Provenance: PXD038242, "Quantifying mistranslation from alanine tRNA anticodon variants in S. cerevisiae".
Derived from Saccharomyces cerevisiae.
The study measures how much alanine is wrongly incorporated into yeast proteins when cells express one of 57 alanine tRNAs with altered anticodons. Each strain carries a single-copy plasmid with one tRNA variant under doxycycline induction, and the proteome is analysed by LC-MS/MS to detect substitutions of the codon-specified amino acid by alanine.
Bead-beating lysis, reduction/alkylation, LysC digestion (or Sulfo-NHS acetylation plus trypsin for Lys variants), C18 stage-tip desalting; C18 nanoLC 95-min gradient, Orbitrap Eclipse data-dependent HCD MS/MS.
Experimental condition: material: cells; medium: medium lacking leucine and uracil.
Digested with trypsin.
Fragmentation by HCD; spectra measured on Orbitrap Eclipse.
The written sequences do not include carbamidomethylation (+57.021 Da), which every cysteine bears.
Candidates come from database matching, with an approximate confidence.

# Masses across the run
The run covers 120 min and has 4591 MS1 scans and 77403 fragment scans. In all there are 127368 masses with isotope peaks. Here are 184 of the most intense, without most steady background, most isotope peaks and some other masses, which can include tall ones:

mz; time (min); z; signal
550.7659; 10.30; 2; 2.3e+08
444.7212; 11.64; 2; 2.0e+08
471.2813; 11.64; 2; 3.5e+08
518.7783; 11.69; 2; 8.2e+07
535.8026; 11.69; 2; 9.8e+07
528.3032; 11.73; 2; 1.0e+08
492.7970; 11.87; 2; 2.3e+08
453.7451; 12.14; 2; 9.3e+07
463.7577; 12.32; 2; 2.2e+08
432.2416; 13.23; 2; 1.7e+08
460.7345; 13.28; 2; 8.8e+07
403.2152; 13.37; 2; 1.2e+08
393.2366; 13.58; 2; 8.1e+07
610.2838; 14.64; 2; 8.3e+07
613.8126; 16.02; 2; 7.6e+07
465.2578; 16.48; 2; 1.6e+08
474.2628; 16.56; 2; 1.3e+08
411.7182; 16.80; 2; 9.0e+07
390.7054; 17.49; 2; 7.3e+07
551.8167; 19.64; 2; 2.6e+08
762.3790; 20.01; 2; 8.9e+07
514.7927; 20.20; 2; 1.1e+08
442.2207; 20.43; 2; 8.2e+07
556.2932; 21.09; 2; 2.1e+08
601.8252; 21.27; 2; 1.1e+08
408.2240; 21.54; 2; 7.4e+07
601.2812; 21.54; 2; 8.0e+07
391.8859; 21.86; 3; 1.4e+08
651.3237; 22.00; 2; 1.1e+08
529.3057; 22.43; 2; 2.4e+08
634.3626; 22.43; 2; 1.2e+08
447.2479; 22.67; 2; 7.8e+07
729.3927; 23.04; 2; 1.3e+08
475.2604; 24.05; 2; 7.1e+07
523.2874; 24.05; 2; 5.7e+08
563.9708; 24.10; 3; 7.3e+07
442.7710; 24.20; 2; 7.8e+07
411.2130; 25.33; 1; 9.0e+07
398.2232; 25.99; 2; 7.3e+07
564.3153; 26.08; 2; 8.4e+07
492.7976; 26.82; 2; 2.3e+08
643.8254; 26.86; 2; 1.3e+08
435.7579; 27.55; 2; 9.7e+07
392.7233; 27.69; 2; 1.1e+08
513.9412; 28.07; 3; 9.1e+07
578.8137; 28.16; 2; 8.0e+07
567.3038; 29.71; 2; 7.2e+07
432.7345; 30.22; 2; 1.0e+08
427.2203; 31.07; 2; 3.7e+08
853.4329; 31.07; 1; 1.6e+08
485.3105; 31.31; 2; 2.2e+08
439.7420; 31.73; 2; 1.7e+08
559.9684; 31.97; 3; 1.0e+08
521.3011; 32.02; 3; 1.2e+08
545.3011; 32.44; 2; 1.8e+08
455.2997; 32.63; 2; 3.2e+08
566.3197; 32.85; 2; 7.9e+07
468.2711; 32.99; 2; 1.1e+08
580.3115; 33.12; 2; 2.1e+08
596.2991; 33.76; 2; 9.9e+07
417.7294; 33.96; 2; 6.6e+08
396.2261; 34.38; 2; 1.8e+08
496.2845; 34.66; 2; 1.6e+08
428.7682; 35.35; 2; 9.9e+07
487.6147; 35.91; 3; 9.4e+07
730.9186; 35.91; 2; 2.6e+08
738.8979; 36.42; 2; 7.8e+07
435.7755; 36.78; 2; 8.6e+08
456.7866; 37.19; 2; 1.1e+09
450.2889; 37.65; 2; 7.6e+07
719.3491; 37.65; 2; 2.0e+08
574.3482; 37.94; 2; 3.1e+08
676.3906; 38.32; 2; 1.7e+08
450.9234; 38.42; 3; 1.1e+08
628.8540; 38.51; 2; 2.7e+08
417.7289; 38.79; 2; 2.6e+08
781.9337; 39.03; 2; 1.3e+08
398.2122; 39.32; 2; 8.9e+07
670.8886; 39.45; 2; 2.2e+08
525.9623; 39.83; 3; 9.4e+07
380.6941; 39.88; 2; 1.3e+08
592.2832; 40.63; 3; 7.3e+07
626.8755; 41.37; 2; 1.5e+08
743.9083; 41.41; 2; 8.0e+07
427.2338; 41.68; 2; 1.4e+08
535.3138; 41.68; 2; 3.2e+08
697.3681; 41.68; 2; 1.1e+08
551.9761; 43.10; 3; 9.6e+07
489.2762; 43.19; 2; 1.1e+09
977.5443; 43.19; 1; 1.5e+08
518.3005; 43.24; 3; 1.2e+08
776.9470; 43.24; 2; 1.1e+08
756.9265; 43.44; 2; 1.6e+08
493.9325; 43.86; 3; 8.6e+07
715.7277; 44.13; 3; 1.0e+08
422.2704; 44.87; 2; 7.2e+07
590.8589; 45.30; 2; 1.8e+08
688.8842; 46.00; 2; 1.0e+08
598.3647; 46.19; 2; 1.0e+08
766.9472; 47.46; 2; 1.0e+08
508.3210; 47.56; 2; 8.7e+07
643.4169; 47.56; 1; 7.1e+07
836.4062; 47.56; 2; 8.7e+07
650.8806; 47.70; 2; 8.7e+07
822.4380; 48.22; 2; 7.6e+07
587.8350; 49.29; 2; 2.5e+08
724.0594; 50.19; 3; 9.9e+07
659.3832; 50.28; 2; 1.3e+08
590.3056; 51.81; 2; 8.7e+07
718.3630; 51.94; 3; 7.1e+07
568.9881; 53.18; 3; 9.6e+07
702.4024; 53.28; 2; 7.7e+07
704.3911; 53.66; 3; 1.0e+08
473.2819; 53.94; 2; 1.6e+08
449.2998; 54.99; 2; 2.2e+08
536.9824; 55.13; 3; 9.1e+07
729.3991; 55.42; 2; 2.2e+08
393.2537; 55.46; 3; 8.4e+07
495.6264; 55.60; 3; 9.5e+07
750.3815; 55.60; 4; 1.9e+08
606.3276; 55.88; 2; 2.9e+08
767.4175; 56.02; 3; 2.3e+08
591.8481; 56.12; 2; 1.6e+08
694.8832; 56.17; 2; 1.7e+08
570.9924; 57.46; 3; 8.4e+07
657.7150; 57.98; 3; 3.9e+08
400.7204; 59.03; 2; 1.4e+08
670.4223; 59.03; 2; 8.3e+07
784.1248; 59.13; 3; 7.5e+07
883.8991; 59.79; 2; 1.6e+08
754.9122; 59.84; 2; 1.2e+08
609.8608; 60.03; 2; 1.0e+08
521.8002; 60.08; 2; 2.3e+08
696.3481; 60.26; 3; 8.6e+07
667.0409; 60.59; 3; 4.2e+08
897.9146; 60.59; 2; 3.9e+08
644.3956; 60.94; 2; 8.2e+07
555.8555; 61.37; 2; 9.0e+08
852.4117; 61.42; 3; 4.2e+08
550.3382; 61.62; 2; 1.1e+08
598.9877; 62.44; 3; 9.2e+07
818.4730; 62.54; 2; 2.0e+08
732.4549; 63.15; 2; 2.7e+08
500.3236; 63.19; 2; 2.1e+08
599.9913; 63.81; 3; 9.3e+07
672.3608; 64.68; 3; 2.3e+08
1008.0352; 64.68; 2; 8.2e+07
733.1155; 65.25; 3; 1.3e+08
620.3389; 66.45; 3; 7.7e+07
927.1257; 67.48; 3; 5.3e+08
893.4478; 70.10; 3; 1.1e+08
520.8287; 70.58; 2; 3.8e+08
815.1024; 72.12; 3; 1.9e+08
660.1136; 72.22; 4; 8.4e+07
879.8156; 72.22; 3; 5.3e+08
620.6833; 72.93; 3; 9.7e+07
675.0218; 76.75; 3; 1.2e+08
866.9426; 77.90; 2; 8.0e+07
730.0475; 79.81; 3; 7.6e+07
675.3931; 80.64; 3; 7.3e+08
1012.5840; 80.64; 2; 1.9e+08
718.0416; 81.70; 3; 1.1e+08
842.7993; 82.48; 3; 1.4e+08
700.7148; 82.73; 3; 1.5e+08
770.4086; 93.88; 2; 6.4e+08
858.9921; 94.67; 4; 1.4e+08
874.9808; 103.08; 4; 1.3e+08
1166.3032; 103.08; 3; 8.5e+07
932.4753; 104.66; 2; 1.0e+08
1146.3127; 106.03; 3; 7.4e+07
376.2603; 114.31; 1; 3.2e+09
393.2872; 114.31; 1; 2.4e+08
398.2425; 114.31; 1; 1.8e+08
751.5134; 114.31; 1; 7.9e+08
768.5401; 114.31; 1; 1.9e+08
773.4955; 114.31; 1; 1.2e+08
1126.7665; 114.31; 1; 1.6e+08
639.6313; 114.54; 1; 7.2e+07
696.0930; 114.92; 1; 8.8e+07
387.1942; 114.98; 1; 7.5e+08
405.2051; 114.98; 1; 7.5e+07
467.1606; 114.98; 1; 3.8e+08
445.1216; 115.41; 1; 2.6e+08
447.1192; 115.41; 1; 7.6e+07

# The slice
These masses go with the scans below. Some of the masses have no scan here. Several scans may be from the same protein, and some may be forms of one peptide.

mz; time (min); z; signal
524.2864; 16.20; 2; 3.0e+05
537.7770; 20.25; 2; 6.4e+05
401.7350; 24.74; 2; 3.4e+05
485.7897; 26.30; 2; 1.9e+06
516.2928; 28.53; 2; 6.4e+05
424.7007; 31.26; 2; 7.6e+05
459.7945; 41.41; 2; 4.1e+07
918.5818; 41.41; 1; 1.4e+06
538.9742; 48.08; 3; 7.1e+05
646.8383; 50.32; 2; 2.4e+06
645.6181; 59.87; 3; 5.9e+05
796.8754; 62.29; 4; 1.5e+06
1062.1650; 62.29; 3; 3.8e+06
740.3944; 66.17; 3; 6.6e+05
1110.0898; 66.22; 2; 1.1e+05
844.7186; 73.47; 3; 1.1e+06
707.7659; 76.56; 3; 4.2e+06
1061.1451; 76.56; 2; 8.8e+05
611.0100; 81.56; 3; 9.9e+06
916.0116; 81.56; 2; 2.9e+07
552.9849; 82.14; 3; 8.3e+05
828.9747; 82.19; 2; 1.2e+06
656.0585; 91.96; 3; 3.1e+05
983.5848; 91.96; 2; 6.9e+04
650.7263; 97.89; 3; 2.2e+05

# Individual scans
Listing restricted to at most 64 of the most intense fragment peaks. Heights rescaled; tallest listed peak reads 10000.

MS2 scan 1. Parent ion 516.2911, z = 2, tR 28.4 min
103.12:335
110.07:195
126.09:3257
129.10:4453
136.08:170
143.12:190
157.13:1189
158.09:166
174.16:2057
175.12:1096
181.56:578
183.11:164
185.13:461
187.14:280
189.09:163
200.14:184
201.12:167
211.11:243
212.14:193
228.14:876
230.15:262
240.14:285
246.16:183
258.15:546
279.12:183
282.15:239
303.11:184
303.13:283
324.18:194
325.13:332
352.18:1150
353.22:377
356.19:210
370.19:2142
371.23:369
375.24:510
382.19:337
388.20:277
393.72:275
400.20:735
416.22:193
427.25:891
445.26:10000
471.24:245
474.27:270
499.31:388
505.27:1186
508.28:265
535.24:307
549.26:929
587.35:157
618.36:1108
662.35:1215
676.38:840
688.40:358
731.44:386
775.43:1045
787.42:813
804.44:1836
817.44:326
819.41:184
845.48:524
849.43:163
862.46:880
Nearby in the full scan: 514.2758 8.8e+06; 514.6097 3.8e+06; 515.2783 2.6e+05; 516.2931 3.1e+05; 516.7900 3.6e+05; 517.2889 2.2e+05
Fragment annotation:
| m/z | ion |
|---|---|
| 175.12 | y1 +R |
| 375.24 | y3 +SL |
| 676.38 | y5 +K[+42.0106]M |
| 804.44 | y6 +Q |
| 228.14 | b2 +GK[+42.0106] |
| 356.19 | b3 +Q |
| 158.09 | y1-NH3 |
| 393.72 | y6-H2O 2+ |
| 211.11 | b2-NH3 |
| 200.14 | a2 |
| 126.09 | imm(K(ac)-NH3) |
| 143.12 | imm(K(ac)) |
First choice: GK[+42.0106]QK[+42.0106]MSLR
P(correct): 35%
Other possibilities: none
From: Protein SDA1 (SDA1, P53313), if the peptide is right

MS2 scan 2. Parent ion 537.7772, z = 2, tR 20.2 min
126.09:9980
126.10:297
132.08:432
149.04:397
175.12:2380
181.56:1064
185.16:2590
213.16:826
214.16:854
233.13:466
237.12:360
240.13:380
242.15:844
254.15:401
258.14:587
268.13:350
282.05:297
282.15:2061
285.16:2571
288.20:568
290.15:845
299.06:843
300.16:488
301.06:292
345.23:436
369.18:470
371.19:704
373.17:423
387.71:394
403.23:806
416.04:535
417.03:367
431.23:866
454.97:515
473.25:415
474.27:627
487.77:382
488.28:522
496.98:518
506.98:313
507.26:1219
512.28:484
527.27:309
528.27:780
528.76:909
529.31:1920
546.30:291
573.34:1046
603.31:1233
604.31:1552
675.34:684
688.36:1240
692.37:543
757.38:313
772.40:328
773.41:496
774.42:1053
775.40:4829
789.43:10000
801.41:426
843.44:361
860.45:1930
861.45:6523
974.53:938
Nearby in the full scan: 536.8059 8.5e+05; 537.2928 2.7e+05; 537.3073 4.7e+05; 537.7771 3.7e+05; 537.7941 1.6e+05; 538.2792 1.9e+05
Fragment annotation:
| m/z | ion |
|---|---|
| 175.12 | y1 +R |
| 290.15 | y2 +D |
| 403.23 | y3 +L |
| 573.34 | y4 +K[+42.0106] |
| 688.36 | y5 +D |
| 775.40 | y6 +S |
| 473.25 | y7 2+ +K[+42.0106] |
| 300.16 | b2 +EK[+42.0106] |
| 757.38 | y6-H2O |
| 282.15 | b2-H2O |
| 369.18 | b3-H2O |
| 373.17 | int(K[+42.0106]SD) |
| 126.09 | imm(K(ac)-NH3) |
First choice: EK[+42.0106]SDK[+42.0106]LDR
P(correct): 90%
Other possibilities: none
From: Sorting nexin-4 (SNX4, P47057)

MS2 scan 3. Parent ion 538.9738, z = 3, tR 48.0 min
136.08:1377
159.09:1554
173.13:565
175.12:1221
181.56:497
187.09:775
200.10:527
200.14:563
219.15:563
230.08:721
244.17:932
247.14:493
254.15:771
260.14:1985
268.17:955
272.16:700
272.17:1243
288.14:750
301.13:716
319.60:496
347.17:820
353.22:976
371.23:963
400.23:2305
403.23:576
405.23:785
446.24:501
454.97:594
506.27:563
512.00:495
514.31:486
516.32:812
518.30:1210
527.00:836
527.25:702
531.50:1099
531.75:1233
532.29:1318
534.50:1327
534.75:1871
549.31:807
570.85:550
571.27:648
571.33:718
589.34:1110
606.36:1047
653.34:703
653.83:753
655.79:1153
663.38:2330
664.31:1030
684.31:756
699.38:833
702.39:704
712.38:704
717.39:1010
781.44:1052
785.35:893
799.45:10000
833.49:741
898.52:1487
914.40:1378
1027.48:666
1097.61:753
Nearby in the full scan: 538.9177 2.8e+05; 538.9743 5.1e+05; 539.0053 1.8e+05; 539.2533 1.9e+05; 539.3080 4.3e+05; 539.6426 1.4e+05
Fragment annotation:
| m/z | ion |
|---|---|
| 532.29 | y4 |
| 702.39 | y5 +K[+42.0106] |
| 799.45 | y6 +P |
| 400.23 | y6 2+ |
| 898.52 | y7 +V |
| 1097.61 | y9 +AQ |
| 549.31 | y9 2+ |
| 272.16 | b2 +K[+42.0106]T |
| 371.23 | b3 +V |
| 518.30 | b4 +F |
| 589.34 | b5 +A |
| 717.39 | b6 +Q |
| 781.44 | y6-H2O |
| 254.15 | b2-H2O |
| 353.22 | b3-H2O |
| 571.33 | b5-H2O |
| 699.38 | b6-H2O |
| 244.17 | a2 |
| 200.10 | int(AQ) |
| 219.15 | int(VF-CO) |
| 247.14 | int(VF) |
| 268.17 | int(PK[+42.0106]) |
| 347.17 | int(FAQ) |
| 405.23 | int(PK[+42.0106]H) |
| 446.24 | int(VFAQ) |
| 506.27 | int(PK[+42.0106]HT) |
| 653.34 | int(PK[+42.0106]HTF) |
First choice: K[+42.0106]TVFAQVPK[+42.0106]HTFK
P(correct): 80%
Other possibilities: none
From: Reticulon-like protein 1 (RTN1, Q04947), if the peptide is right

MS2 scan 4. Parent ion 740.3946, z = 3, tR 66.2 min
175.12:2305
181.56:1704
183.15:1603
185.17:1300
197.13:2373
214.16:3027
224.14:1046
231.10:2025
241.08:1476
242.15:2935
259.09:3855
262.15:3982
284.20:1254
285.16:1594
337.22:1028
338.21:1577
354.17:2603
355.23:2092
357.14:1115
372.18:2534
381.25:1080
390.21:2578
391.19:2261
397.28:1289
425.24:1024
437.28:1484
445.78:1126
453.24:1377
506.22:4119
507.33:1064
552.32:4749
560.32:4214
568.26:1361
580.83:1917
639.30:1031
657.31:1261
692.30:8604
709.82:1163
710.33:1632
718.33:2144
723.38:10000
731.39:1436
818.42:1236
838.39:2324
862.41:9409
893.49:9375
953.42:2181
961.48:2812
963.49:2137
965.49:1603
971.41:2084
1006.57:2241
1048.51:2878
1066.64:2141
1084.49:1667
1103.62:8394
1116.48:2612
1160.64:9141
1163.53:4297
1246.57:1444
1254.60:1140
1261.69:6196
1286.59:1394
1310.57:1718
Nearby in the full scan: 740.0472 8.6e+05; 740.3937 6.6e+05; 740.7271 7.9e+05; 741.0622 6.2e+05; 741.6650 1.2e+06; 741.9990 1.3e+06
Fragment annotation:
| m/z | ion |
|---|---|
| 175.12 | y1 +R |
| 262.15 | y2 +S |
| 390.21 | y3 +Q |
| 560.32 | y4 +K[+42.0106] |
| 723.38 | y5 +Y |
| 893.49 | y6 +K[+42.0106] |
| 1006.57 | y7 +I |
| 1103.62 | y8 +P |
| 552.32 | y8 2+ |
| 1160.64 | y9 +G |
| 580.83 | y9 2+ |
| 1261.69 | y10 +T |
| 259.09 | b2 +EE |
| 372.18 | b3 +L |
| 657.31 | b6 +VDA |
| 241.08 | b2-H2O |
| 354.17 | b3-H2O |
| 453.24 | b4-H2O |
| 568.26 | b5-H2O |
| 639.30 | b6-H2O |
| 231.10 | a2 |
| 284.20 | int(IK[+42.0106]) |
| 381.25 | int(PIK[+42.0106]) |
First choice: EELVDASTLTGPIK[+42.0106]YK[+42.0106]QSR
P(correct): 90%
Other possibilities: none
From: Protein SDA1 (SDA1, P53313)

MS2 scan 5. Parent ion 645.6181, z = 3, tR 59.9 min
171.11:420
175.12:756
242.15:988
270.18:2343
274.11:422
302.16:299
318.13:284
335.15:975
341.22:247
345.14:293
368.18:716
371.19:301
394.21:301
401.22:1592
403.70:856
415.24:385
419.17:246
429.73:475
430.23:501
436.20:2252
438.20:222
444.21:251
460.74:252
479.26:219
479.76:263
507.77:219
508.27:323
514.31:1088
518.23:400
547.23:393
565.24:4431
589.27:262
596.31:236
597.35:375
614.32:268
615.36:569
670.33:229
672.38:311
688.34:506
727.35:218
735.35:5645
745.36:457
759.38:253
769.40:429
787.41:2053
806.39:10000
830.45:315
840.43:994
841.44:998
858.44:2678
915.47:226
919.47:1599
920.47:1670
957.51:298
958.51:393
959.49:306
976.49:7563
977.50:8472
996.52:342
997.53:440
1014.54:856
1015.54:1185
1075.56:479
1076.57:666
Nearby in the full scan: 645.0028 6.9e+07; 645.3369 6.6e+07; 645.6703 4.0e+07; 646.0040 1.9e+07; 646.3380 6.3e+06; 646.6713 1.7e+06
Fragment annotation: none made
First choice: no reliable match

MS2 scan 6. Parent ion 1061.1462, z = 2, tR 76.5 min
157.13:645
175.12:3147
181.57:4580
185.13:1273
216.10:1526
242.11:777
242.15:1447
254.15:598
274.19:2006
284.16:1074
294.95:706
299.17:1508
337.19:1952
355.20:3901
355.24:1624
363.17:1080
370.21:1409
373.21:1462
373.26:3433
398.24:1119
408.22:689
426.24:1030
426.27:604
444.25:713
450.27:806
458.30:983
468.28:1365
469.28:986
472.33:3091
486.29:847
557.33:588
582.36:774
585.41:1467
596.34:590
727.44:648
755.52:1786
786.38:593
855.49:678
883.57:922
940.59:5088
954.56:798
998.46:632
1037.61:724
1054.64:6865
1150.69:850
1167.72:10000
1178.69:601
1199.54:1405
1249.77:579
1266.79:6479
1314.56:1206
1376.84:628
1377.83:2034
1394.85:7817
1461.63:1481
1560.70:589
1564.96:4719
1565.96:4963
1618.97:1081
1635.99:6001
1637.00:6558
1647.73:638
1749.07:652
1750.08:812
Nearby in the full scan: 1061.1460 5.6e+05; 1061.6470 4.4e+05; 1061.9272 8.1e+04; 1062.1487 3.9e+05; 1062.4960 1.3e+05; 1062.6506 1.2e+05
Fragment annotation:
| m/z | ion |
|---|---|
| 175.12 | y1 +R |
| 274.19 | y2 +V |
| 373.26 | y3 +V |
| 472.33 | y4 +V |
| 585.41 | y5 +I |
| 755.52 | y6 +K[+42.0106] |
| 883.57 | y7 +Q |
| 940.59 | y8 +G |
| 1054.64 | y9 +N |
| 1167.72 | y10 +L |
| 1266.79 | y11 +V |
| 1394.85 | y12 +Q |
| 1564.96 | y13 +K[+42.0106] |
| 1635.99 | y14 +A |
| 1749.07 | y15 +I |
| 185.13 | b2 +LA |
| 373.21 | b4 +ST |
| 486.29 | b5 +I |
| 557.33 | b6 +A |
| 727.44 | b7 +K[+42.0106] |
| 855.49 | b8 +Q |
| 954.56 | b9 +V |
| 1037.61 | y9-NH3 |
| 1150.69 | y10-NH3 |
| 1249.77 | y11-NH3 |
| 1377.83 | y12-NH3 |
| 1618.97 | y14-NH3 |
| 254.15 | b3-H2O |
| 355.20 | b4-H2O |
| 468.28 | b5-H2O |
| 157.13 | a2 |
| 458.30 | a5 |
| 242.15 | int(AK[+42.0106]) |
| 299.17 | int(K[+42.0106]Q) |
| 355.24 | int(IAK[+42.0106]) |
| 370.21 | int(AK[+42.0106]Q) |
| 398.24 | int(K[+42.0106]QV) |
| 469.28 | int(AK[+42.0106]QV) |
| 1565.96 | y13 isotope |
| 1637.00 | y14 isotope |
| 1750.08 | y15 isotope |
First choice: LASTIAK[+42.0106]QVLNGQK[+42.0106]IVVVR
P(correct): 90%
Other possibilities: none
From: Large ribosomal subunit protein uL13B (RPL16B, P26785)

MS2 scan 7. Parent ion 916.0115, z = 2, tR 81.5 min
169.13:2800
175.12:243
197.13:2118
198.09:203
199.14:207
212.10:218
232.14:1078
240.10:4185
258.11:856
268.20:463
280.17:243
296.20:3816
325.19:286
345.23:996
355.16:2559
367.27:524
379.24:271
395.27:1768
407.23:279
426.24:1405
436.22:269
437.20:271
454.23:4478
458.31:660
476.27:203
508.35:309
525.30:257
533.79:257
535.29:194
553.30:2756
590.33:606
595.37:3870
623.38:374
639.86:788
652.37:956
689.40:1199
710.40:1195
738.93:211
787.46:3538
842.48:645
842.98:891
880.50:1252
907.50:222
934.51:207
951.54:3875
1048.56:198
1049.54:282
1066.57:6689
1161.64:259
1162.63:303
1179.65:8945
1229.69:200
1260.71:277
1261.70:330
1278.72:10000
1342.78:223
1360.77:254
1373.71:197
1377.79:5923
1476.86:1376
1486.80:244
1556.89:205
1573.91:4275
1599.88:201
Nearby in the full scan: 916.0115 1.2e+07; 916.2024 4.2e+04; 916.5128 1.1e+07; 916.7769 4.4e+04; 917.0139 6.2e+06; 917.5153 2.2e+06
Fragment annotation:
| m/z | ion |
|---|---|
| 175.12 | y1 +R |
| 232.14 | y2 +G |
| 345.23 | y3 +L |
| 458.31 | y4 +L |
| 595.37 | y5 +H |
| 710.40 | y6 +D |
| 880.50 | y7 +K[+42.0106] |
| 951.54 | y8 +A |
| 476.27 | y8 2+ |
| 1066.57 | y9 +D |
| 533.79 | y9 2+ |
| 1179.65 | y10 +I |
| 590.33 | y10 2+ |
| 1278.72 | y11 +V |
| 639.86 | y11 2+ |
| 1377.79 | y12 +V |
| 689.40 | y12 2+ |
| 1476.86 | y13 +V |
| 738.93 | y13 2+ |
| 1573.91 | y14 +P |
| 787.46 | y14 2+ |
| 258.11 | b2 +[+42.0106]-SQ |
| 355.16 | b3 +P |
| 454.23 | b4 +V |
| 553.30 | b5 +V |
| 652.37 | b6 +V |
| 1373.71 | b12 |
| 1486.80 | b13 +L |
| 1599.88 | b14 +L |
| 934.51 | y8-NH3 |
| 1048.56 | y9-H2O |
| 1049.54 | y9-NH3 |
| 1161.64 | y10-H2O |
| 1162.63 | y10-NH3 |
| 1260.71 | y11-H2O |
| 1261.70 | y11-NH3 |
| 1360.77 | y12-NH3 |
| 1556.89 | y14-NH3 |
| 842.48 | y15-H2O 2+ |
| 842.98 | y15-NH3 2+ |
| 240.10 | b2-H2O |
| 436.22 | b4-H2O |
| 437.20 | b4-NH3 |
| 535.29 | b5-H2O |
| 426.24 | a4 |
| 525.30 | a5 |
| 907.50 | prec-NH3 2+ |
| 169.13 | int(PV-CO) |
| 197.13 | int(PV) |
| 199.14 | int(VV) |
| 296.20 | int(PVV) |
| 325.19 | int(QPV) |
| 395.27 | int(PVVV) |
| 508.35 | int(PVVVI) |
| 623.38 | int(PVVVID) |
First choice: [+42.0106]-SQPVVVIDAK[+42.0106]DHLLGR
P(correct): 99%
Other possibilities: none
From: Large ribosomal subunit protein uL13B (RPL16B, P26785)

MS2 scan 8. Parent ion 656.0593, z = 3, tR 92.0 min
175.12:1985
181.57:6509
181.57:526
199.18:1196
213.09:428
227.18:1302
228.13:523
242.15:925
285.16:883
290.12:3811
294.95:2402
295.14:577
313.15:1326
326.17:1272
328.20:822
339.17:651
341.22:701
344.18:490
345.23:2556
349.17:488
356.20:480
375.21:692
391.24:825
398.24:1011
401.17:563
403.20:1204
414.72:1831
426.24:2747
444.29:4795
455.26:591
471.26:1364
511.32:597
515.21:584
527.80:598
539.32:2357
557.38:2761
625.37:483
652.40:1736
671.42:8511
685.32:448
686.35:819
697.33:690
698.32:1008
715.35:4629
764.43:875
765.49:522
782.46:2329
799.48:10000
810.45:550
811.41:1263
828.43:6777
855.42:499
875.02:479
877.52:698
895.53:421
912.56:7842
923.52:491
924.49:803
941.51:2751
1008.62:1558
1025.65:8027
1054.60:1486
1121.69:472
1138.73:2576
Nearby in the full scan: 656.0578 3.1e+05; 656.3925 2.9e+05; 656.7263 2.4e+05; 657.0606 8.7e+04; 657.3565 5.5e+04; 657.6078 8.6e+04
Fragment annotation:
| m/z | ion |
|---|---|
| 175.12 | y1 +R |
| 345.23 | y2 +K[+42.0106] |
| 444.29 | y3 +V |
| 557.38 | y4 +L |
| 671.42 | y5 +N |
| 799.48 | y6 +Q |
| 912.56 | y7 +L |
| 1025.65 | y8 +L |
| 1138.73 | y9 +I |
| 290.12 | b3 +AAM[+15.9949] |
| 403.20 | b4 +L |
| 715.35 | b7 +PTN |
| 828.43 | b8 +I |
| 941.51 | b9 +I |
| 1054.60 | b10 +L |
| 328.20 | y2-NH3 |
| 782.46 | y6-NH3 |
| 895.53 | y7-NH3 |
| 1008.62 | y8-NH3 |
| 697.33 | b7-H2O |
| 698.32 | b7-NH3 |
| 764.43 | b8-CH4SO |
| 811.41 | b8-NH3 |
| 877.52 | b9-CH4SO |
| 924.49 | b9-NH3 |
| 375.21 | a4 |
| 199.18 | int(II-CO) |
| 227.18 | int(II) |
| 228.13 | int(NI) |
| 242.15 | int(LQ) |
| 295.14 | int(PTN-H2O) |
| 313.15 | int(PTN) |
| 341.22 | int(NII) |
| 356.20 | int(LQN) |
| 426.24 | int(LPTN) |
| 455.26 | int(QNLV) |
| 539.32 | int(PTNII) |
| 652.40 | int(PTNIIL) |
First choice: AAM[+15.9949]LPTNIILLQNLVK[+42.0106]R
P(correct): 99%
Other possibilities: none
From: Protein SDA1 (SDA1, P53313)

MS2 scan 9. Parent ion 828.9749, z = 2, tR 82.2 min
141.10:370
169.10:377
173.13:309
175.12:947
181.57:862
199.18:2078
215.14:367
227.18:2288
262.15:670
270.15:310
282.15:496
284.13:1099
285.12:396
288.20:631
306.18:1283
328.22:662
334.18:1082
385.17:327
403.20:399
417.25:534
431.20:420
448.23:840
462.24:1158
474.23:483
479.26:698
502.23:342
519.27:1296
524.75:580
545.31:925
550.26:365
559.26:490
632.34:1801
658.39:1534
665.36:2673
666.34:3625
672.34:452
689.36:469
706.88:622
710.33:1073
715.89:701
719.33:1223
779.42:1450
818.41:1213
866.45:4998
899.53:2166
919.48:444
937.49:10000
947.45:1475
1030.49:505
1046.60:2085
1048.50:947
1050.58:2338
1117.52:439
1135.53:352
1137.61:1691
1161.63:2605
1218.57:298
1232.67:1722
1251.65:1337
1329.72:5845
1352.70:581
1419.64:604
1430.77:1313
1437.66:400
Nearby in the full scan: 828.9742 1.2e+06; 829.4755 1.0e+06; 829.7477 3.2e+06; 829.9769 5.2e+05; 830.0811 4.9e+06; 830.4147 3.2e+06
Fragment annotation:
| m/z | ion |
|---|---|
| 175.12 | y1 +R |
| 288.20 | y2 +L |
| 417.25 | y3 +E |
| 545.31 | y4 +Q |
| 658.39 | y5 +L |
| 899.53 | y7 +AK[+42.0106] |
| 1046.60 | y8 +F |
| 1161.63 | y9 +D |
| 1232.67 | y10 +A |
| 1329.72 | y11 +P |
| 665.36 | y11 2+ |
| 1430.77 | y12 +T |
| 715.89 | y12 2+ |
| 227.18 | b2 +IL |
| 328.22 | b3 +T |
| 706.88 | y12-H2O 2+ |
| 199.18 | a2 |
| 270.15 | int(TPA) |
| 284.13 | int(PAD) |
| 385.17 | int(TPAD) |
| 502.23 | int(PADFA) |
| 672.34 | int(PADFAK[+42.0106]) |
First choice: ILTPADFAK[+42.0106]LQELR
P(correct): 99%
Other possibilities: none
From: Protein SDA1 (SDA1, P53313)

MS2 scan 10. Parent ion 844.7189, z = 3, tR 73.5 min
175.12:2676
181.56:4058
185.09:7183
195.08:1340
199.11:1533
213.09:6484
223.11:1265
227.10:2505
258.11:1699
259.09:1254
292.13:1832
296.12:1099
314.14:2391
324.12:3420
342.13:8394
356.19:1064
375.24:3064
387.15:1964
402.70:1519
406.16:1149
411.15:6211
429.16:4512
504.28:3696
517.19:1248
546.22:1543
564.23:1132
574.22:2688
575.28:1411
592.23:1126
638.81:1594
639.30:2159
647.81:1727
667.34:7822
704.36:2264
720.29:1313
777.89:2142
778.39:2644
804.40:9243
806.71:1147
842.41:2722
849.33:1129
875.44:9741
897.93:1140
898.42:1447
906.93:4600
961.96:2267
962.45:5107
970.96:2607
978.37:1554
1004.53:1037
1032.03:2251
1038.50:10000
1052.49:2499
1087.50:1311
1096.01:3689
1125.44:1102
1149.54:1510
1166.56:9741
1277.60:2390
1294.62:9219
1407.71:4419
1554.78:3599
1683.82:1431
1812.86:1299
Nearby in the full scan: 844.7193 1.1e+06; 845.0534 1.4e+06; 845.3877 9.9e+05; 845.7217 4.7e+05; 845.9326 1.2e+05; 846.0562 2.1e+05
Fragment annotation:
| m/z | ion |
|---|---|
| 175.12 | y1 +R |
| 375.24 | y3 +SL |
| 504.28 | y4 +E |
| 667.34 | y5 +Y |
| 804.40 | y6 +H |
| 402.70 | y6 2+ |
| 875.44 | y7 +A |
| 1038.50 | y8 +Y |
| 1166.56 | y9 +Q |
| 1294.62 | y10 +Q |
| 647.81 | y10 2+ |
| 1407.71 | y11 +L |
| 704.36 | y11 2+ |
| 1554.78 | y12 +F |
| 777.89 | y12 2+ |
| 1683.82 | y13 +E |
| 842.41 | y13 2+ |
| 1812.86 | y14 +E |
| 906.93 | y14 2+ |
| 970.96 | y15 2+ +Q |
| 1052.49 | y16 2+ +Y |
| 1096.01 | y17 2+ +S |
| 213.09 | b2 +DP |
| 342.13 | b3 +E |
| 429.16 | b4 +S |
| 592.23 | b5 +Y |
| 720.29 | b6 +Q |
| 849.33 | b7 +E |
| 978.37 | b8 +E |
| 1125.44 | b9 +F |
| 1149.54 | y9-NH3 |
| 575.28 | y9-NH3 2+ |
| 1277.60 | y10-NH3 |
| 638.81 | y10-H2O 2+ |
| 639.30 | y10-NH3 2+ |
| 897.93 | y14-H2O 2+ |
| 898.42 | y14-NH3 2+ |
| 961.96 | y15-H2O 2+ |
| 962.45 | y15-NH3 2+ |
| 1087.50 | y17-NH3 2+ |
| 195.08 | b2-H2O |
| 324.12 | b3-H2O |
| 411.15 | b4-H2O |
| 574.22 | b5-H2O |
| 185.09 | a2 |
| 314.14 | a3 |
| 564.23 | a5 |
| 199.11 | int(PE-CO) |
| 227.10 | int(PE) |
| 258.11 | int(QE) |
| 259.09 | int(EE) |
| 292.13 | int(YQ) |
| 387.15 | int(QEE) |
| 406.16 | int(EEF) |
| 778.39 | y12 2+ isotope |
First choice: DPESYQEEFLQQYAHYESLR
P(correct): 98%
Other possibilities: none
From: Protein SDA1 (SDA1, P53313)

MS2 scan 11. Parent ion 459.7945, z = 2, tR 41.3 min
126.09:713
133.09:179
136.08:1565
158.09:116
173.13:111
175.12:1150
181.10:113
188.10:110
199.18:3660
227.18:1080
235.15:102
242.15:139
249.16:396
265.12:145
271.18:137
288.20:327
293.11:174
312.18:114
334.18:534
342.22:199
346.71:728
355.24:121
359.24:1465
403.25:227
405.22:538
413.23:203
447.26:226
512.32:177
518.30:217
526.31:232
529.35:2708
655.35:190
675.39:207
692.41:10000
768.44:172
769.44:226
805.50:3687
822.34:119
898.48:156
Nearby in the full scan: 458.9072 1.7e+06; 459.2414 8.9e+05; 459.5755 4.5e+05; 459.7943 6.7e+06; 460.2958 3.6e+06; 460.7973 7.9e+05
Fragment annotation:
| m/z | ion |
|---|---|
| 175.12 | y1 +R |
| 288.20 | y2 +I |
| 359.24 | y3 +A |
| 529.35 | y4 +K[+42.0106] |
| 692.41 | y5 +Y |
| 346.71 | y5 2+ |
| 805.50 | y6 +L |
| 403.25 | y6 2+ |
| 227.18 | b2 +IL |
| 158.09 | y1-NH3 |
| 271.18 | y2-NH3 |
| 342.22 | y3-NH3 |
| 512.32 | y4-NH3 |
| 675.39 | y5-NH3 |
| 199.18 | a2 |
| 242.15 | int(K[+42.0106]A) |
| 334.18 | int(YK[+42.0106]) |
| 355.24 | int(K[+42.0106]AI) |
| 405.22 | int(YK[+42.0106]A) |
| 447.26 | int(LYK[+42.0106]) |
| 518.30 | int(LYK[+42.0106]A) |
| 126.09 | imm(K(ac)-NH3) |
| 136.08 | imm(Y) |
First choice: ILYK[+42.0106]AIR
P(correct): 99%
Other possibilities: none
From: Large ribosomal subunit protein uL13B (RPL16B, P26785)

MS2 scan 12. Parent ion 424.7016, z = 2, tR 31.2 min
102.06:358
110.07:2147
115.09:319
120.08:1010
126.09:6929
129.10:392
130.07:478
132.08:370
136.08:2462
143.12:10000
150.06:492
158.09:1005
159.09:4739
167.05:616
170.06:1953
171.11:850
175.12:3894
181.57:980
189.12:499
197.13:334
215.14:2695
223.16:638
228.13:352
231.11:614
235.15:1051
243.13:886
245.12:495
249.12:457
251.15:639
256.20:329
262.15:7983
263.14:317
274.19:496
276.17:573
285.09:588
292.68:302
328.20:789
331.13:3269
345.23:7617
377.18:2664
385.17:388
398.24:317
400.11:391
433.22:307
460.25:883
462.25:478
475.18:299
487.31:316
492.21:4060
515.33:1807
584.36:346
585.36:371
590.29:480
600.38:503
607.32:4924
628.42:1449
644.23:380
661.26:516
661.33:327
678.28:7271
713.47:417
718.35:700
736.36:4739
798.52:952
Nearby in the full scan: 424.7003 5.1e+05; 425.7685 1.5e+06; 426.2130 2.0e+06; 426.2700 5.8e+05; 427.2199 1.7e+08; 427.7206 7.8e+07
Fragment annotation:
| m/z | ion |
|---|---|
| 175.12 | y1 +R |
| 262.15 | y2 +S |
| 377.18 | y3 +D |
| 492.21 | y4 +D |
| 678.28 | y5 +W |
| 171.11 | b2 +GI |
| 158.09 | y1-NH3 |
| 245.12 | y2-NH3 |
| 475.18 | y4-NH3 |
| 661.26 | y5-NH3 |
| 331.13 | y5-NH3 2+ |
| 143.12 | a2 |
| 159.09 | imm(W) |
First choice: GIWDDSR
P(correct): 99%
Other possibilities: none
From: Protein SDA1 (SDA1, P53313)

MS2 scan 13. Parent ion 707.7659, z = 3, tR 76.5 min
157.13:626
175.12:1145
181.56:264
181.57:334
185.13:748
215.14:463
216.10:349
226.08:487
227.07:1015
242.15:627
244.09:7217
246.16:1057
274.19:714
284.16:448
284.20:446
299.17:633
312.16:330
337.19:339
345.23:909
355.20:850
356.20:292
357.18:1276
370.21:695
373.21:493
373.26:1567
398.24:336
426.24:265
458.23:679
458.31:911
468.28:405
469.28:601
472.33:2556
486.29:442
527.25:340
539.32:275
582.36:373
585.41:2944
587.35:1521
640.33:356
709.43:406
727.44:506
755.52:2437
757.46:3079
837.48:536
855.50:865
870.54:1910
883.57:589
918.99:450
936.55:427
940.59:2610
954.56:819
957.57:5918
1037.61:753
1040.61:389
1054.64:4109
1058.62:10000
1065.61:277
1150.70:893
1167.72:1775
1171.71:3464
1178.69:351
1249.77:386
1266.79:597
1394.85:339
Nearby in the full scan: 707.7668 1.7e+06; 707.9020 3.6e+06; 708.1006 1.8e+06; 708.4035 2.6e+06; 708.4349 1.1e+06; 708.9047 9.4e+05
Same neutral mass as scan 6, in a different charge state and at about the same time. The peaks in common include that scan's y5, y6, y7, y8, y9, y10, y11 and y12.
Fragment annotation:
| m/z | ion |
|---|---|
| 175.12 | y1 +R |
| 274.19 | y2 +V |
| 373.26 | y3 +V |
| 472.33 | y4 +V |
| 585.41 | y5 +I |
| 755.52 | y6 +K[+42.0106] |
| 883.57 | y7 +Q |
| 940.59 | y8 +G |
| 1054.64 | y9 +N |
| 1167.72 | y10 +L |
| 1266.79 | y11 +V |
| 1394.85 | y12 +Q |
| 185.13 | b2 +LA |
| 373.21 | b4 +ST |
| 486.29 | b5 +I |
| 727.44 | b7 +AK[+42.0106] |
| 855.50 | b8 +Q |
| 954.56 | b9 +V |
| 1037.61 | y9-NH3 |
| 1150.70 | y10-NH3 |
| 1249.77 | y11-NH3 |
| 355.20 | b4-H2O |
| 468.28 | b5-H2O |
| 539.32 | b6-H2O |
| 709.43 | b7-H2O |
| 837.48 | b8-H2O |
| 936.55 | b9-H2O |
| 157.13 | a2 |
| 356.20 | int(GQK[+42.0106]) |
| 370.21 | int(AK[+42.0106]Q) |
| 398.24 | int(K[+42.0106]QV) |
| 469.28 | int(AK[+42.0106]QV) |
First choice: LASTIAK[+42.0106]QVLNGQK[+42.0106]IVVVR
P(correct): 90%
Other possibilities: none
From: Large ribosomal subunit protein uL13B (RPL16B, P26785)

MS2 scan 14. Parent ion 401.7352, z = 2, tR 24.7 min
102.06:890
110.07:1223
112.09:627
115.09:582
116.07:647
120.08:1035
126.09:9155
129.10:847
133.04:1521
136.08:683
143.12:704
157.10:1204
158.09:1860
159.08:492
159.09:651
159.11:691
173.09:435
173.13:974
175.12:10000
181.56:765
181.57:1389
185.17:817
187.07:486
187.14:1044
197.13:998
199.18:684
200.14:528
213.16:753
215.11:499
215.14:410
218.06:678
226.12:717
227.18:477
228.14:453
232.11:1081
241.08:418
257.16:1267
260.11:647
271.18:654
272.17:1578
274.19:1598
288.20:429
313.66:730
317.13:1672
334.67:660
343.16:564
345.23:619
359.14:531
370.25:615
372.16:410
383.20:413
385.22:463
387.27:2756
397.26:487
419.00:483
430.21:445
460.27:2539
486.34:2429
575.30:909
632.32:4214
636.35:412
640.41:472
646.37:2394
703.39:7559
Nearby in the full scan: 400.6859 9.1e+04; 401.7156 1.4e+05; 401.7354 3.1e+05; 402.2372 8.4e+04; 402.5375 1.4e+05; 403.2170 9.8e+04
Fragment annotation:
| m/z | ion |
|---|---|
| 175.12 | y1 +R |
| 274.19 | y2 +V |
| 387.27 | y3 +I |
| 486.34 | y4 +V |
| 646.37 | y5 +C |
| 703.39 | y6 +G |
| 157.10 | b2 +VG |
| 317.13 | b3 +C |
| 158.09 | y1-NH3 |
| 257.16 | y2-NH3 |
| 370.25 | y3-NH3 |
| 129.10 | a2 |
| 185.17 | int(VI-CO) |
| 213.16 | int(VI) |
| 218.06 | int(GC) |
| 232.11 | int(CV-CO) |
| 260.11 | int(CV) |
| 430.21 | int(GCVI) |
| 112.09 | imm(R-NH3) |
| 133.04 | imm(C(cam)) |
First choice: VGCVIVR
P(correct): 99%
Other possibilities: none
From: Deoxycytidylate deaminase (DCD1, P06773)

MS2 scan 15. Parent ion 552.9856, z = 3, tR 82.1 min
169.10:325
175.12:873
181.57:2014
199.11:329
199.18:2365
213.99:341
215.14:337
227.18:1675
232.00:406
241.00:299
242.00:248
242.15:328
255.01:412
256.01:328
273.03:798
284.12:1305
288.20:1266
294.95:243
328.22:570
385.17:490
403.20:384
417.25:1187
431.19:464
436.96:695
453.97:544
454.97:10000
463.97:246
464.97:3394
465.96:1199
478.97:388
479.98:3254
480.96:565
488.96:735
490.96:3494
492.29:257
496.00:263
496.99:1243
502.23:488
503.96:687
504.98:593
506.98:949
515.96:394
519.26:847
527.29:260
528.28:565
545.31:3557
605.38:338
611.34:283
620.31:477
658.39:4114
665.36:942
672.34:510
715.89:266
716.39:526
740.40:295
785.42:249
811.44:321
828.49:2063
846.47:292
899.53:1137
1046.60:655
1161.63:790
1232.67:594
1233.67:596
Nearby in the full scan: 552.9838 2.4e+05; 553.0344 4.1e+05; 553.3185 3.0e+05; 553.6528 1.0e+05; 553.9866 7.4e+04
The same neutral mass as scan 9, at another charge and at about the same time. Recurring here: scan 9's y4, y5, y7, y8, y9, y10, y11 2+ and y12 2+.
Fragment annotation:
| m/z | ion |
|---|---|
| 175.12 | y1 +R |
| 288.20 | y2 +L |
| 417.25 | y3 +E |
| 545.31 | y4 +Q |
| 658.39 | y5 +L |
| 828.49 | y6 +K[+42.0106] |
| 899.53 | y7 +A |
| 1046.60 | y8 +F |
| 1161.63 | y9 +D |
| 1232.67 | y10 +A |
| 665.36 | y11 2+ +P |
| 715.89 | y12 2+ +T |
| 227.18 | b2 +IL |
| 328.22 | b3 +T |
| 611.34 | b6 +PAD |
| 527.29 | y4-H2O |
| 528.28 | y4-NH3 |
| 740.40 | b7-H2O |
| 811.44 | b8-H2O |
| 199.18 | a2 |
| 284.12 | int(PAD) |
| 385.17 | int(TPAD) |
| 431.19 | int(PADF) |
| 502.23 | int(PADFA) |
| 672.34 | int(PADFAK[+42.0106]) |
| 1233.67 | y10 isotope |
First choice: ILTPADFAK[+42.0106]LQELR
P(correct): 99%
Other possibilities: none
From: Protein SDA1 (SDA1, P53313)

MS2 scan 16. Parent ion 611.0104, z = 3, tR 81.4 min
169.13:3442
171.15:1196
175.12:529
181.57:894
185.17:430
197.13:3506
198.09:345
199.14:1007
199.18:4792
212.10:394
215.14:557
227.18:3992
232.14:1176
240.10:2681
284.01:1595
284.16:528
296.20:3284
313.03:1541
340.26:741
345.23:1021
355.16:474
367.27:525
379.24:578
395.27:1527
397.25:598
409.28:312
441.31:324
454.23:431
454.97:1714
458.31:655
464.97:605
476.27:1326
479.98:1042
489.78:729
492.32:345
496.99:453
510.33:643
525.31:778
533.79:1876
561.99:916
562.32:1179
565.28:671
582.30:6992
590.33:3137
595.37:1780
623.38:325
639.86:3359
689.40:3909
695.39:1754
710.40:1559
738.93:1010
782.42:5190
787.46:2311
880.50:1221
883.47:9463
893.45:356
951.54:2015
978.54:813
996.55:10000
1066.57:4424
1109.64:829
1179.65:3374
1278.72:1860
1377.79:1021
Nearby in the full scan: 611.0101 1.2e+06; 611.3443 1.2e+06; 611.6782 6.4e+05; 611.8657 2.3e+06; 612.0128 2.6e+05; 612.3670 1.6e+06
Same neutral mass as scan 7, in a different charge state and at about the same time. Shared peaks include scan 7's y10, y10 2+, y11, y11 2+, y12, y12 2+, y13 2+ and y14 2+.
Fragment annotation:
| m/z | ion |
|---|---|
| 175.12 | y1 +R |
| 232.14 | y2 +G |
| 345.23 | y3 +L |
| 458.31 | y4 +L |
| 595.37 | y5 +H |
| 710.40 | y6 +D |
| 880.50 | y7 +K[+42.0106] |
| 951.54 | y8 +A |
| 476.27 | y8 2+ |
| 1066.57 | y9 +D |
| 533.79 | y9 2+ |
| 1179.65 | y10 +I |
| 590.33 | y10 2+ |
| 1278.72 | y11 +V |
| 639.86 | y11 2+ |
| 1377.79 | y12 +V |
| 689.40 | y12 2+ |
| 738.93 | y13 2+ +V |
| 787.46 | y14 2+ +P |
| 525.31 | y14 3+ |
| 355.16 | b3 +[+42.0106]-SQP |
| 454.23 | b4 +V |
| 240.10 | b2-H2O |
| 296.20 | int(PVV) |
| 395.27 | int(PVVV) |
| 623.38 | int(PVVVID) |
First choice: [+42.0106]-SQPVVVIDAK[+42.0106]DHLLGR
P(correct): 99%
Other possibilities: none
From: Large ribosomal subunit protein uL13B (RPL16B, P26785)

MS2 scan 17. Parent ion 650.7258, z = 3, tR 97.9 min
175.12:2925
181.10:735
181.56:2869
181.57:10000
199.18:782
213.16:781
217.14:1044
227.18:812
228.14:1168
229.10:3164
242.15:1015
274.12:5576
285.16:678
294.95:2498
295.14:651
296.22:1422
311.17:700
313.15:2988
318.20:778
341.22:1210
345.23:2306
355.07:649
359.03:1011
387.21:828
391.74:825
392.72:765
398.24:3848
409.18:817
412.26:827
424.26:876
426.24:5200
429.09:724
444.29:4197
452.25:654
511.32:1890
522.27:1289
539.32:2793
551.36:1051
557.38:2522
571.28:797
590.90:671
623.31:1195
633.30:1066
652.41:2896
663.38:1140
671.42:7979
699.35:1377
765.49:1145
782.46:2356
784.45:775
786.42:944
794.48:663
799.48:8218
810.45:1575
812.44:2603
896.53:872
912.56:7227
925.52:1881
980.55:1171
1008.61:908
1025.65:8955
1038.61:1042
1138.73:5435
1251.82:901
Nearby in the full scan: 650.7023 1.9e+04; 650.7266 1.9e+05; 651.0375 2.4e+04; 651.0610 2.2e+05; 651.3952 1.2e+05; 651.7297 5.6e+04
Compared with scan 8, this peptide measures about 16.00 Da lighter. Recurring here: that scan's y2, y3, y4, y5, y6, y7, y8 and y9. Moved by the same mass: that scan's b3 to 274.12, b4 to 387.21, b7 to 699.35, b8 to 812.44, b9 to 925.52.
Fragment annotation:
| m/z | ion |
|---|---|
| 175.12 | y1 +R |
| 345.23 | y2 +K[+42.0106] |
| 444.29 | y3 +V |
| 557.38 | y4 +L |
| 671.42 | y5 +N |
| 799.48 | y6 +Q |
| 912.56 | y7 +L |
| 1025.65 | y8 +L |
| 1138.73 | y9 +I |
| 1251.82 | y10 +I |
| 274.12 | b3 +AAM |
| 387.21 | b4 +L |
| 699.35 | b7 +PTN |
| 812.44 | b8 +I |
| 925.52 | b9 +I |
| 1038.61 | b10 +L |
| 782.46 | y6-NH3 |
| 1008.61 | y8-NH3 |
| 199.18 | int(II-CO) |
| 213.16 | int(LV) |
| 227.18 | int(II) |
| 228.14 | int(NI) |
| 242.15 | int(LQ) |
| 295.14 | int(PTN-H2O) |
| 313.15 | int(PTN) |
| 341.22 | int(NII) |
| 426.24 | int(LPTN) |
| 539.32 | int(PTNII) |
| 652.41 | int(PTNIIL) |
First choice: AAMLPTNIILLQNLVK[+42.0106]R
P(correct): 99%
Other possibilities: none
From: Protein SDA1 (SDA1, P53313)

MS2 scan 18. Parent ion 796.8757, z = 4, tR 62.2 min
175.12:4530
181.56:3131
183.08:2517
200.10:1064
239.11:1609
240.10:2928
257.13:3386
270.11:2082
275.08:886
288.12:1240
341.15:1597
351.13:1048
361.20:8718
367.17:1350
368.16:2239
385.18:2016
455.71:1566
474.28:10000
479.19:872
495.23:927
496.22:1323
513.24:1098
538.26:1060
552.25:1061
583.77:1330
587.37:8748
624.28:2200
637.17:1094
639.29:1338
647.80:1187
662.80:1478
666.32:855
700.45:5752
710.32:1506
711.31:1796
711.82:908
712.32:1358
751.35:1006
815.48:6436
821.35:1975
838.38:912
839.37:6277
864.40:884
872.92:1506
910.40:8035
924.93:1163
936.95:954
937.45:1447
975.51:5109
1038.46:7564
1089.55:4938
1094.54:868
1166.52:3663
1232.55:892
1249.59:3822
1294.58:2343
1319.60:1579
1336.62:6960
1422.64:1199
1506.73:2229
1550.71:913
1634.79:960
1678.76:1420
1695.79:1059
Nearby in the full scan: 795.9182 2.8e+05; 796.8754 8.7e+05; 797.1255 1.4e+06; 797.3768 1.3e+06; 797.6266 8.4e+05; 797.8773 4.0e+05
Fragment annotation:
| m/z | ion |
|---|---|
| 175.12 | y1 +R |
| 361.20 | y2 +W |
| 474.28 | y3 +L |
| 587.37 | y4 +L |
| 700.45 | y5 +L |
| 815.48 | y6 +D |
| 975.51 | y7 +C |
| 1089.55 | y8 +N |
| 1249.59 | y9 +C |
| 1336.62 | y10 +S |
| 1506.73 | y11 +K[+42.0106] |
| 1634.79 | y12 +Q |
| 288.12 | b3 +[+42.0106]-SAS |
| 624.28 | b6 +AQH |
| 711.31 | b7 +S |
| 839.37 | b8 +Q |
| 910.40 | b9 +A |
| 455.71 | b9 2+ |
| 1038.46 | b10 +Q |
| 1166.52 | b11 +Q |
| 583.77 | b11 2+ |
| 1294.58 | b12 +Q |
| 647.80 | b12 2+ |
| 1422.64 | b13 +Q |
| 711.82 | b13 2+ |
| 1550.71 | b14 +Q |
| 1678.76 | b15 +Q |
| 924.93 | b16 2+ +K[+42.0106] |
| 1232.55 | y9-NH3 |
| 1319.60 | y10-NH3 |
| 872.92 | y13-H2O 2+ |
| 936.95 | y14-H2O 2+ |
| 937.45 | y14-NH3 2+ |
| 183.08 | b2-H2O |
| 270.11 | b3-H2O |
| 341.15 | b4-H2O |
| 821.35 | b8-H2O |
| 639.29 | b12-NH3 2+ |
| 200.10 | int(AQ) |
| 257.13 | int(QQ) |
| 275.08 | int(CN) |
| 385.18 | int(QQQ) |
| 513.24 | int(QQQQ) |
| 712.32 | b13 2+ isotope |
First choice: [+42.0106]-SASAQHSQAQQQQQQK[+42.0106]SCNCDLLLWR
P(correct): 99%
Other possibilities: none
From: Reticulon-like protein 1 (RTN1, Q04947)

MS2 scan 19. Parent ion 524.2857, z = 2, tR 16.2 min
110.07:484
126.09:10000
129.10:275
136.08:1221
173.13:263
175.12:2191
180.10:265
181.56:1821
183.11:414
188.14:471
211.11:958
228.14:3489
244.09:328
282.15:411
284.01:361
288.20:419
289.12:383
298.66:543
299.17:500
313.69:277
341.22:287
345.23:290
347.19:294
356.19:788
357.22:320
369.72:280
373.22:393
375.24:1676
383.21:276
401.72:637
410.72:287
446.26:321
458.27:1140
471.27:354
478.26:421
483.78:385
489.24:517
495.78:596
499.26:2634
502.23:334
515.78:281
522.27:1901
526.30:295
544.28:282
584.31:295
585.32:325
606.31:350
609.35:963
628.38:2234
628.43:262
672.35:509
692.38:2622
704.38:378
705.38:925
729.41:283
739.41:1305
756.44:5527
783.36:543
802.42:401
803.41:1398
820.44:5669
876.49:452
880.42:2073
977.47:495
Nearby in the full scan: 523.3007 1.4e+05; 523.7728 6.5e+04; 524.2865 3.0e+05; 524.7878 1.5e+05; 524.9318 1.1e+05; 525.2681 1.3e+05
Fragment annotation:
| m/z | ion |
|---|---|
| 175.12 | y1 +R |
| 288.20 | y2 +L |
| 375.24 | y3 +S |
| 522.27 | y4 +M[+15.9949] |
| 692.38 | y5 +K[+42.0106] |
| 820.44 | y6 +Q |
| 410.72 | y6 2+ |
| 495.78 | y7 2+ +K[+42.0106] |
| 228.14 | b2 +GK[+42.0106] |
| 356.19 | b3 +Q |
| 526.30 | b4 +K[+42.0106] |
| 357.22 | y3-H2O |
| 458.27 | y4-CH4SO |
| 628.38 | y5-CH4SO |
| 756.44 | y6-CH4SO |
| 802.42 | y6-H2O |
| 803.41 | y6-NH3 |
| 401.72 | y6-H2O 2+ |
| 211.11 | b2-NH3 |
| 126.09 | imm(K(ac)-NH3) |
First choice: GK[+42.0106]QK[+42.0106]M[+15.9949]SLR
P(correct): 90%
Other possibilities: none
From: Protein SDA1 (SDA1, P53313)

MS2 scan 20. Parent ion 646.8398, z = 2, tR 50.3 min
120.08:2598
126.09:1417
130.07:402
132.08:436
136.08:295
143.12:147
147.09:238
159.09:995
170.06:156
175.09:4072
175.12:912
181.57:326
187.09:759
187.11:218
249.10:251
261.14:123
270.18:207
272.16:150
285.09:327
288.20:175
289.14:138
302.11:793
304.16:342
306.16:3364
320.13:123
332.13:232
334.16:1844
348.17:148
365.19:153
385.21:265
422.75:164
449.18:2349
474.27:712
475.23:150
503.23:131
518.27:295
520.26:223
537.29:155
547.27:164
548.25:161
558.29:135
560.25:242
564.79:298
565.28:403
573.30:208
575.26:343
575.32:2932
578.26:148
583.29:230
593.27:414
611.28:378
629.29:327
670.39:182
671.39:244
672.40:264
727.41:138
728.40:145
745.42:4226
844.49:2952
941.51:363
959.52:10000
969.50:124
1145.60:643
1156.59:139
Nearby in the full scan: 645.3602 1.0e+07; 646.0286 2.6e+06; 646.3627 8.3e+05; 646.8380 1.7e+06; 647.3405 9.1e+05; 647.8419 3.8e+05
Fragment annotation:
| m/z | ion |
|---|---|
| 175.12 | y1 +R |
| 304.16 | y2 +E |
| 474.27 | y3 +K[+42.0106] |
| 575.32 | y4 +T |
| 745.42 | y5 +K[+42.0106] |
| 844.49 | y6 +V |
| 422.75 | y6 2+ |
| 959.52 | y7 +D |
| 1145.60 | y8 +W |
| 573.30 | y8 2+ |
| 334.16 | b2 +FW |
| 449.18 | b3 +D |
| 548.25 | b4 +V |
| 558.29 | y4-NH3 |
| 727.41 | y5-H2O |
| 728.40 | y5-NH3 |
| 941.51 | y7-H2O |
| 564.79 | y8-NH3 2+ |
| 306.16 | a2 |
| 520.26 | a4 |
| 270.18 | int(VK[+42.0106]) |
| 272.16 | int(K[+42.0106]T) |
| 302.11 | int(WD) |
| 385.21 | int(DVK[+42.0106]) |
| 120.08 | imm(F) |
| 126.09 | imm(K(ac)-NH3) |
| 143.12 | imm(K(ac)) |
| 159.09 | imm(W) |
First choice: FWDVK[+42.0106]TK[+42.0106]ER
P(correct): 90%
Other possibilities: none
From: Antiviral protein SKI8 (SKI8, Q02793)

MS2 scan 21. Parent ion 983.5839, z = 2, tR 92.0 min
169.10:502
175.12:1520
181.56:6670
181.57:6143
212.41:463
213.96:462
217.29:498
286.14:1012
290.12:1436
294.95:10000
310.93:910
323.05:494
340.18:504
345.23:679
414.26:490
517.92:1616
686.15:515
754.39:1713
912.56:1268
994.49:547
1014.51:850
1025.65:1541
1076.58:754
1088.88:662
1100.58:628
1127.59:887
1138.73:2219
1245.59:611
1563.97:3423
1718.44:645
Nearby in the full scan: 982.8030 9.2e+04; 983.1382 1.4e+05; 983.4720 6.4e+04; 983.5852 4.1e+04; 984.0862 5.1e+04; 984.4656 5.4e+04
Same neutral mass as scan 8, in a different charge state and at about the same time. Shared peaks include that scan's b3, y1, y2, y7, y8 and y9.
Fragment annotation:
| m/z | ion |
|---|---|
| 175.12 | y1 +R |
| 345.23 | y2 +K[+42.0106] |
| 912.56 | y7 |
| 1025.65 | y8 +L |
| 1138.73 | y9 +I |
| 1563.97 | y13 |
| 290.12 | b3 +AAM[+15.9949] |
First choice: AAM[+15.9949]LPTNIILLQNLVK[+42.0106]R
P(correct): 90%
Other possibilities: none
From: Protein SDA1 (SDA1, P53313)

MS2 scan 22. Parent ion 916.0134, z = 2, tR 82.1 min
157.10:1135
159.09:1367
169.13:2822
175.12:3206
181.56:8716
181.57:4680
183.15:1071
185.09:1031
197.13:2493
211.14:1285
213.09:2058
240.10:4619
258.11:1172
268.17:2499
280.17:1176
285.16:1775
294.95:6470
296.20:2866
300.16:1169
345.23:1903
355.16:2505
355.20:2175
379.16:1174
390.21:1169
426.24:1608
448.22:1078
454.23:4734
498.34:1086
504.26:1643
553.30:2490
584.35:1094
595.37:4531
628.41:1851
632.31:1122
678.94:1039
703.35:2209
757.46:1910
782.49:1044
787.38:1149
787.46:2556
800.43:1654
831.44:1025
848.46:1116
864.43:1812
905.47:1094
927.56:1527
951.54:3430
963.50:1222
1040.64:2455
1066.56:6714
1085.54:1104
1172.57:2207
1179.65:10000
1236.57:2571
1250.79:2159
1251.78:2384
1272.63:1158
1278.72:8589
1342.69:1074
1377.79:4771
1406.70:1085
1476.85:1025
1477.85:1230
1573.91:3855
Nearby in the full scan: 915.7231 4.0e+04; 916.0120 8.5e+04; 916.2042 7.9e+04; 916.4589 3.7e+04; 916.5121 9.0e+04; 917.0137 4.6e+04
The same neutral mass as scan 16, at another charge. Recurring here: scan 16's y3, y5, y8, y9, y10, y11, y12 and y14 2+.
Fragment annotation:
| m/z | ion |
|---|---|
| 175.12 | y1 +R |
| 345.23 | y3 +LG |
| 595.37 | y5 +HL |
| 951.54 | y8 +AK[+42.0106]D |
| 1066.56 | y9 +D |
| 1179.65 | y10 +I |
| 1278.72 | y11 +V |
| 1377.79 | y12 +V |
| 1476.85 | y13 +V |
| 1573.91 | y14 +P |
| 787.46 | y14 2+ |
| 258.11 | b2 +[+42.0106]-SQ |
| 355.16 | b3 +P |
| 454.23 | b4 +V |
| 553.30 | b5 +V |
| 240.10 | b2-H2O |
| 426.24 | a4 |
| 169.13 | int(PV-CO) |
| 197.13 | int(PV) |
| 296.20 | int(PVV) |
| 300.16 | int(IDA) |
| 1477.85 | y13 isotope |
First choice: [+42.0106]-SQPVVVIDAK[+42.0106]DHLLGR
P(correct): 99%
Other possibilities: none
From: Large ribosomal subunit protein uL13B (RPL16B, P26785)

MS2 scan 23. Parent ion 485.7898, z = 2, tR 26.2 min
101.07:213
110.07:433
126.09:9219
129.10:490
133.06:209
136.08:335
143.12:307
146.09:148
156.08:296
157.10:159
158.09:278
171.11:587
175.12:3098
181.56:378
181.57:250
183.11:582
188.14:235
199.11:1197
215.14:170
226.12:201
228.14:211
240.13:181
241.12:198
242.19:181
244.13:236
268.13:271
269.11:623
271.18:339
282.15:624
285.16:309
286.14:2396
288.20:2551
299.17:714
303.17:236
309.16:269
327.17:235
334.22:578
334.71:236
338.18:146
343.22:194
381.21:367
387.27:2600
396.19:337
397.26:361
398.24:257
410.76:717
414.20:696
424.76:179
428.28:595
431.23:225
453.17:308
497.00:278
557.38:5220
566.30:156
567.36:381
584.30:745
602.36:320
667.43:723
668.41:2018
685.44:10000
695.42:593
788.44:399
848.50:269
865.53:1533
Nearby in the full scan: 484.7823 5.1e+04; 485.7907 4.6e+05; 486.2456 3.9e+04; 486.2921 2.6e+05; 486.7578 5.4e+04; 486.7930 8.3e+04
Fragment annotation:
| m/z | ion |
|---|---|
| 175.12 | y1 +R |
| 288.20 | y2 +L |
| 387.27 | y3 +V |
| 557.38 | y4 +K[+42.0106] |
| 685.44 | y5 +Q |
| 343.22 | y5 2+ |
| 428.28 | y6 2+ +K[+42.0106] |
| 286.14 | b2 +DK[+42.0106] |
| 414.20 | b3 +Q |
| 584.30 | b4 +K[+42.0106] |
| 158.09 | y1-NH3 |
| 271.18 | y2-NH3 |
| 668.41 | y5-NH3 |
| 268.13 | b2-H2O |
| 269.11 | b2-NH3 |
| 396.19 | b3-H2O |
| 566.30 | b4-H2O |
| 299.17 | int(K[+42.0106]Q) |
| 398.24 | int(QK[+42.0106]V) |
| 101.07 | imm(Q) |
| 126.09 | imm(K(ac)-NH3) |
| 143.12 | imm(K(ac)) |
First choice: DK[+42.0106]QK[+42.0106]VLR
P(correct): 90%
Other possibilities: none
From: Protein SDA1 (SDA1, P53313)

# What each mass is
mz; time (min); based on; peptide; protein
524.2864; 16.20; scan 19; GK[+42.0106]QK[+42.0106]M[+15.9949]SLR; SDA1
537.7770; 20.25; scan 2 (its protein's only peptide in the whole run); EK[+42.0106]SDK[+42.0106]LDR; SNX4 (rests on one peptide)
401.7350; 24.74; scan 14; VGCVIVR; DCD1
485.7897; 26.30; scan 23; DK[+42.0106]QK[+42.0106]VLR; SDA1
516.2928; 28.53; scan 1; GK[+42.0106]QK[+42.0106]MSLR (only a guess); SDA1, if the peptide is right
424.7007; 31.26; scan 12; GIWDDSR; SDA1
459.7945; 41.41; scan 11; ILYK[+42.0106]AIR; RPL16B
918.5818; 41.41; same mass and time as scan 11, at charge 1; ILYK[+42.0106]AIR; RPL16B
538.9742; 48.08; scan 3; K[+42.0106]TVFAQVPK[+42.0106]HTFK (uncertain); RTN1, if the peptide is right
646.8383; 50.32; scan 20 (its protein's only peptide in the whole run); FWDVK[+42.0106]TK[+42.0106]ER; SKI8 (rests on one peptide)
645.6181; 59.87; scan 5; unknown; -
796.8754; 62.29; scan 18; [+42.0106]-SASAQHSQAQQQQQQK[+42.0106]SCNCDLLLWR; RTN1
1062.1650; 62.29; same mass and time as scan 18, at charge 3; [+42.0106]-SASAQHSQAQQQQQQK[+42.0106]SCNCDLLLWR; RTN1
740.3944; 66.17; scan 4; EELVDASTLTGPIK[+42.0106]YK[+42.0106]QSR; SDA1
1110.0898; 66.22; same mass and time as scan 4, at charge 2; EELVDASTLTGPIK[+42.0106]YK[+42.0106]QSR; SDA1
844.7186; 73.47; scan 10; DPESYQEEFLQQYAHYESLR; SDA1
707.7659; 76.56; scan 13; LASTIAK[+42.0106]QVLNGQK[+42.0106]IVVVR; RPL16B
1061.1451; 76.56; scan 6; LASTIAK[+42.0106]QVLNGQK[+42.0106]IVVVR; RPL16B
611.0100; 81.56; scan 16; [+42.0106]-SQPVVVIDAK[+42.0106]DHLLGR; RPL16B
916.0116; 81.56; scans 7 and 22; [+42.0106]-SQPVVVIDAK[+42.0106]DHLLGR; RPL16B
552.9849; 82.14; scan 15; ILTPADFAK[+42.0106]LQELR; SDA1
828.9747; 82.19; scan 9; ILTPADFAK[+42.0106]LQELR; SDA1
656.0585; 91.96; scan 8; AAM[+15.9949]LPTNIILLQNLVK[+42.0106]R; SDA1
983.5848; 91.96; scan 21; AAM[+15.9949]LPTNIILLQNLVK[+42.0106]R; SDA1
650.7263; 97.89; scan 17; AAMLPTNIILLQNLVK[+42.0106]R; SDA1

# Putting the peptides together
- Scans 4, 8, 9, 10, 12, 15, 17, 19, 21 and 23: 7 peptides of Protein SDA1 (SDA1, P53313). These scans cover residues 7-43, 233-239, 641-654, 672-690 and 742-756 of its 767 residues. Scan 1 may belong here too.
- Scans 6, 7, 11, 13, 16 and 22: 3 peptides of Large ribosomal subunit protein uL13B (RPL16B, P26785). These scans cover residues 2-36 and 78-84 of its 198 residues.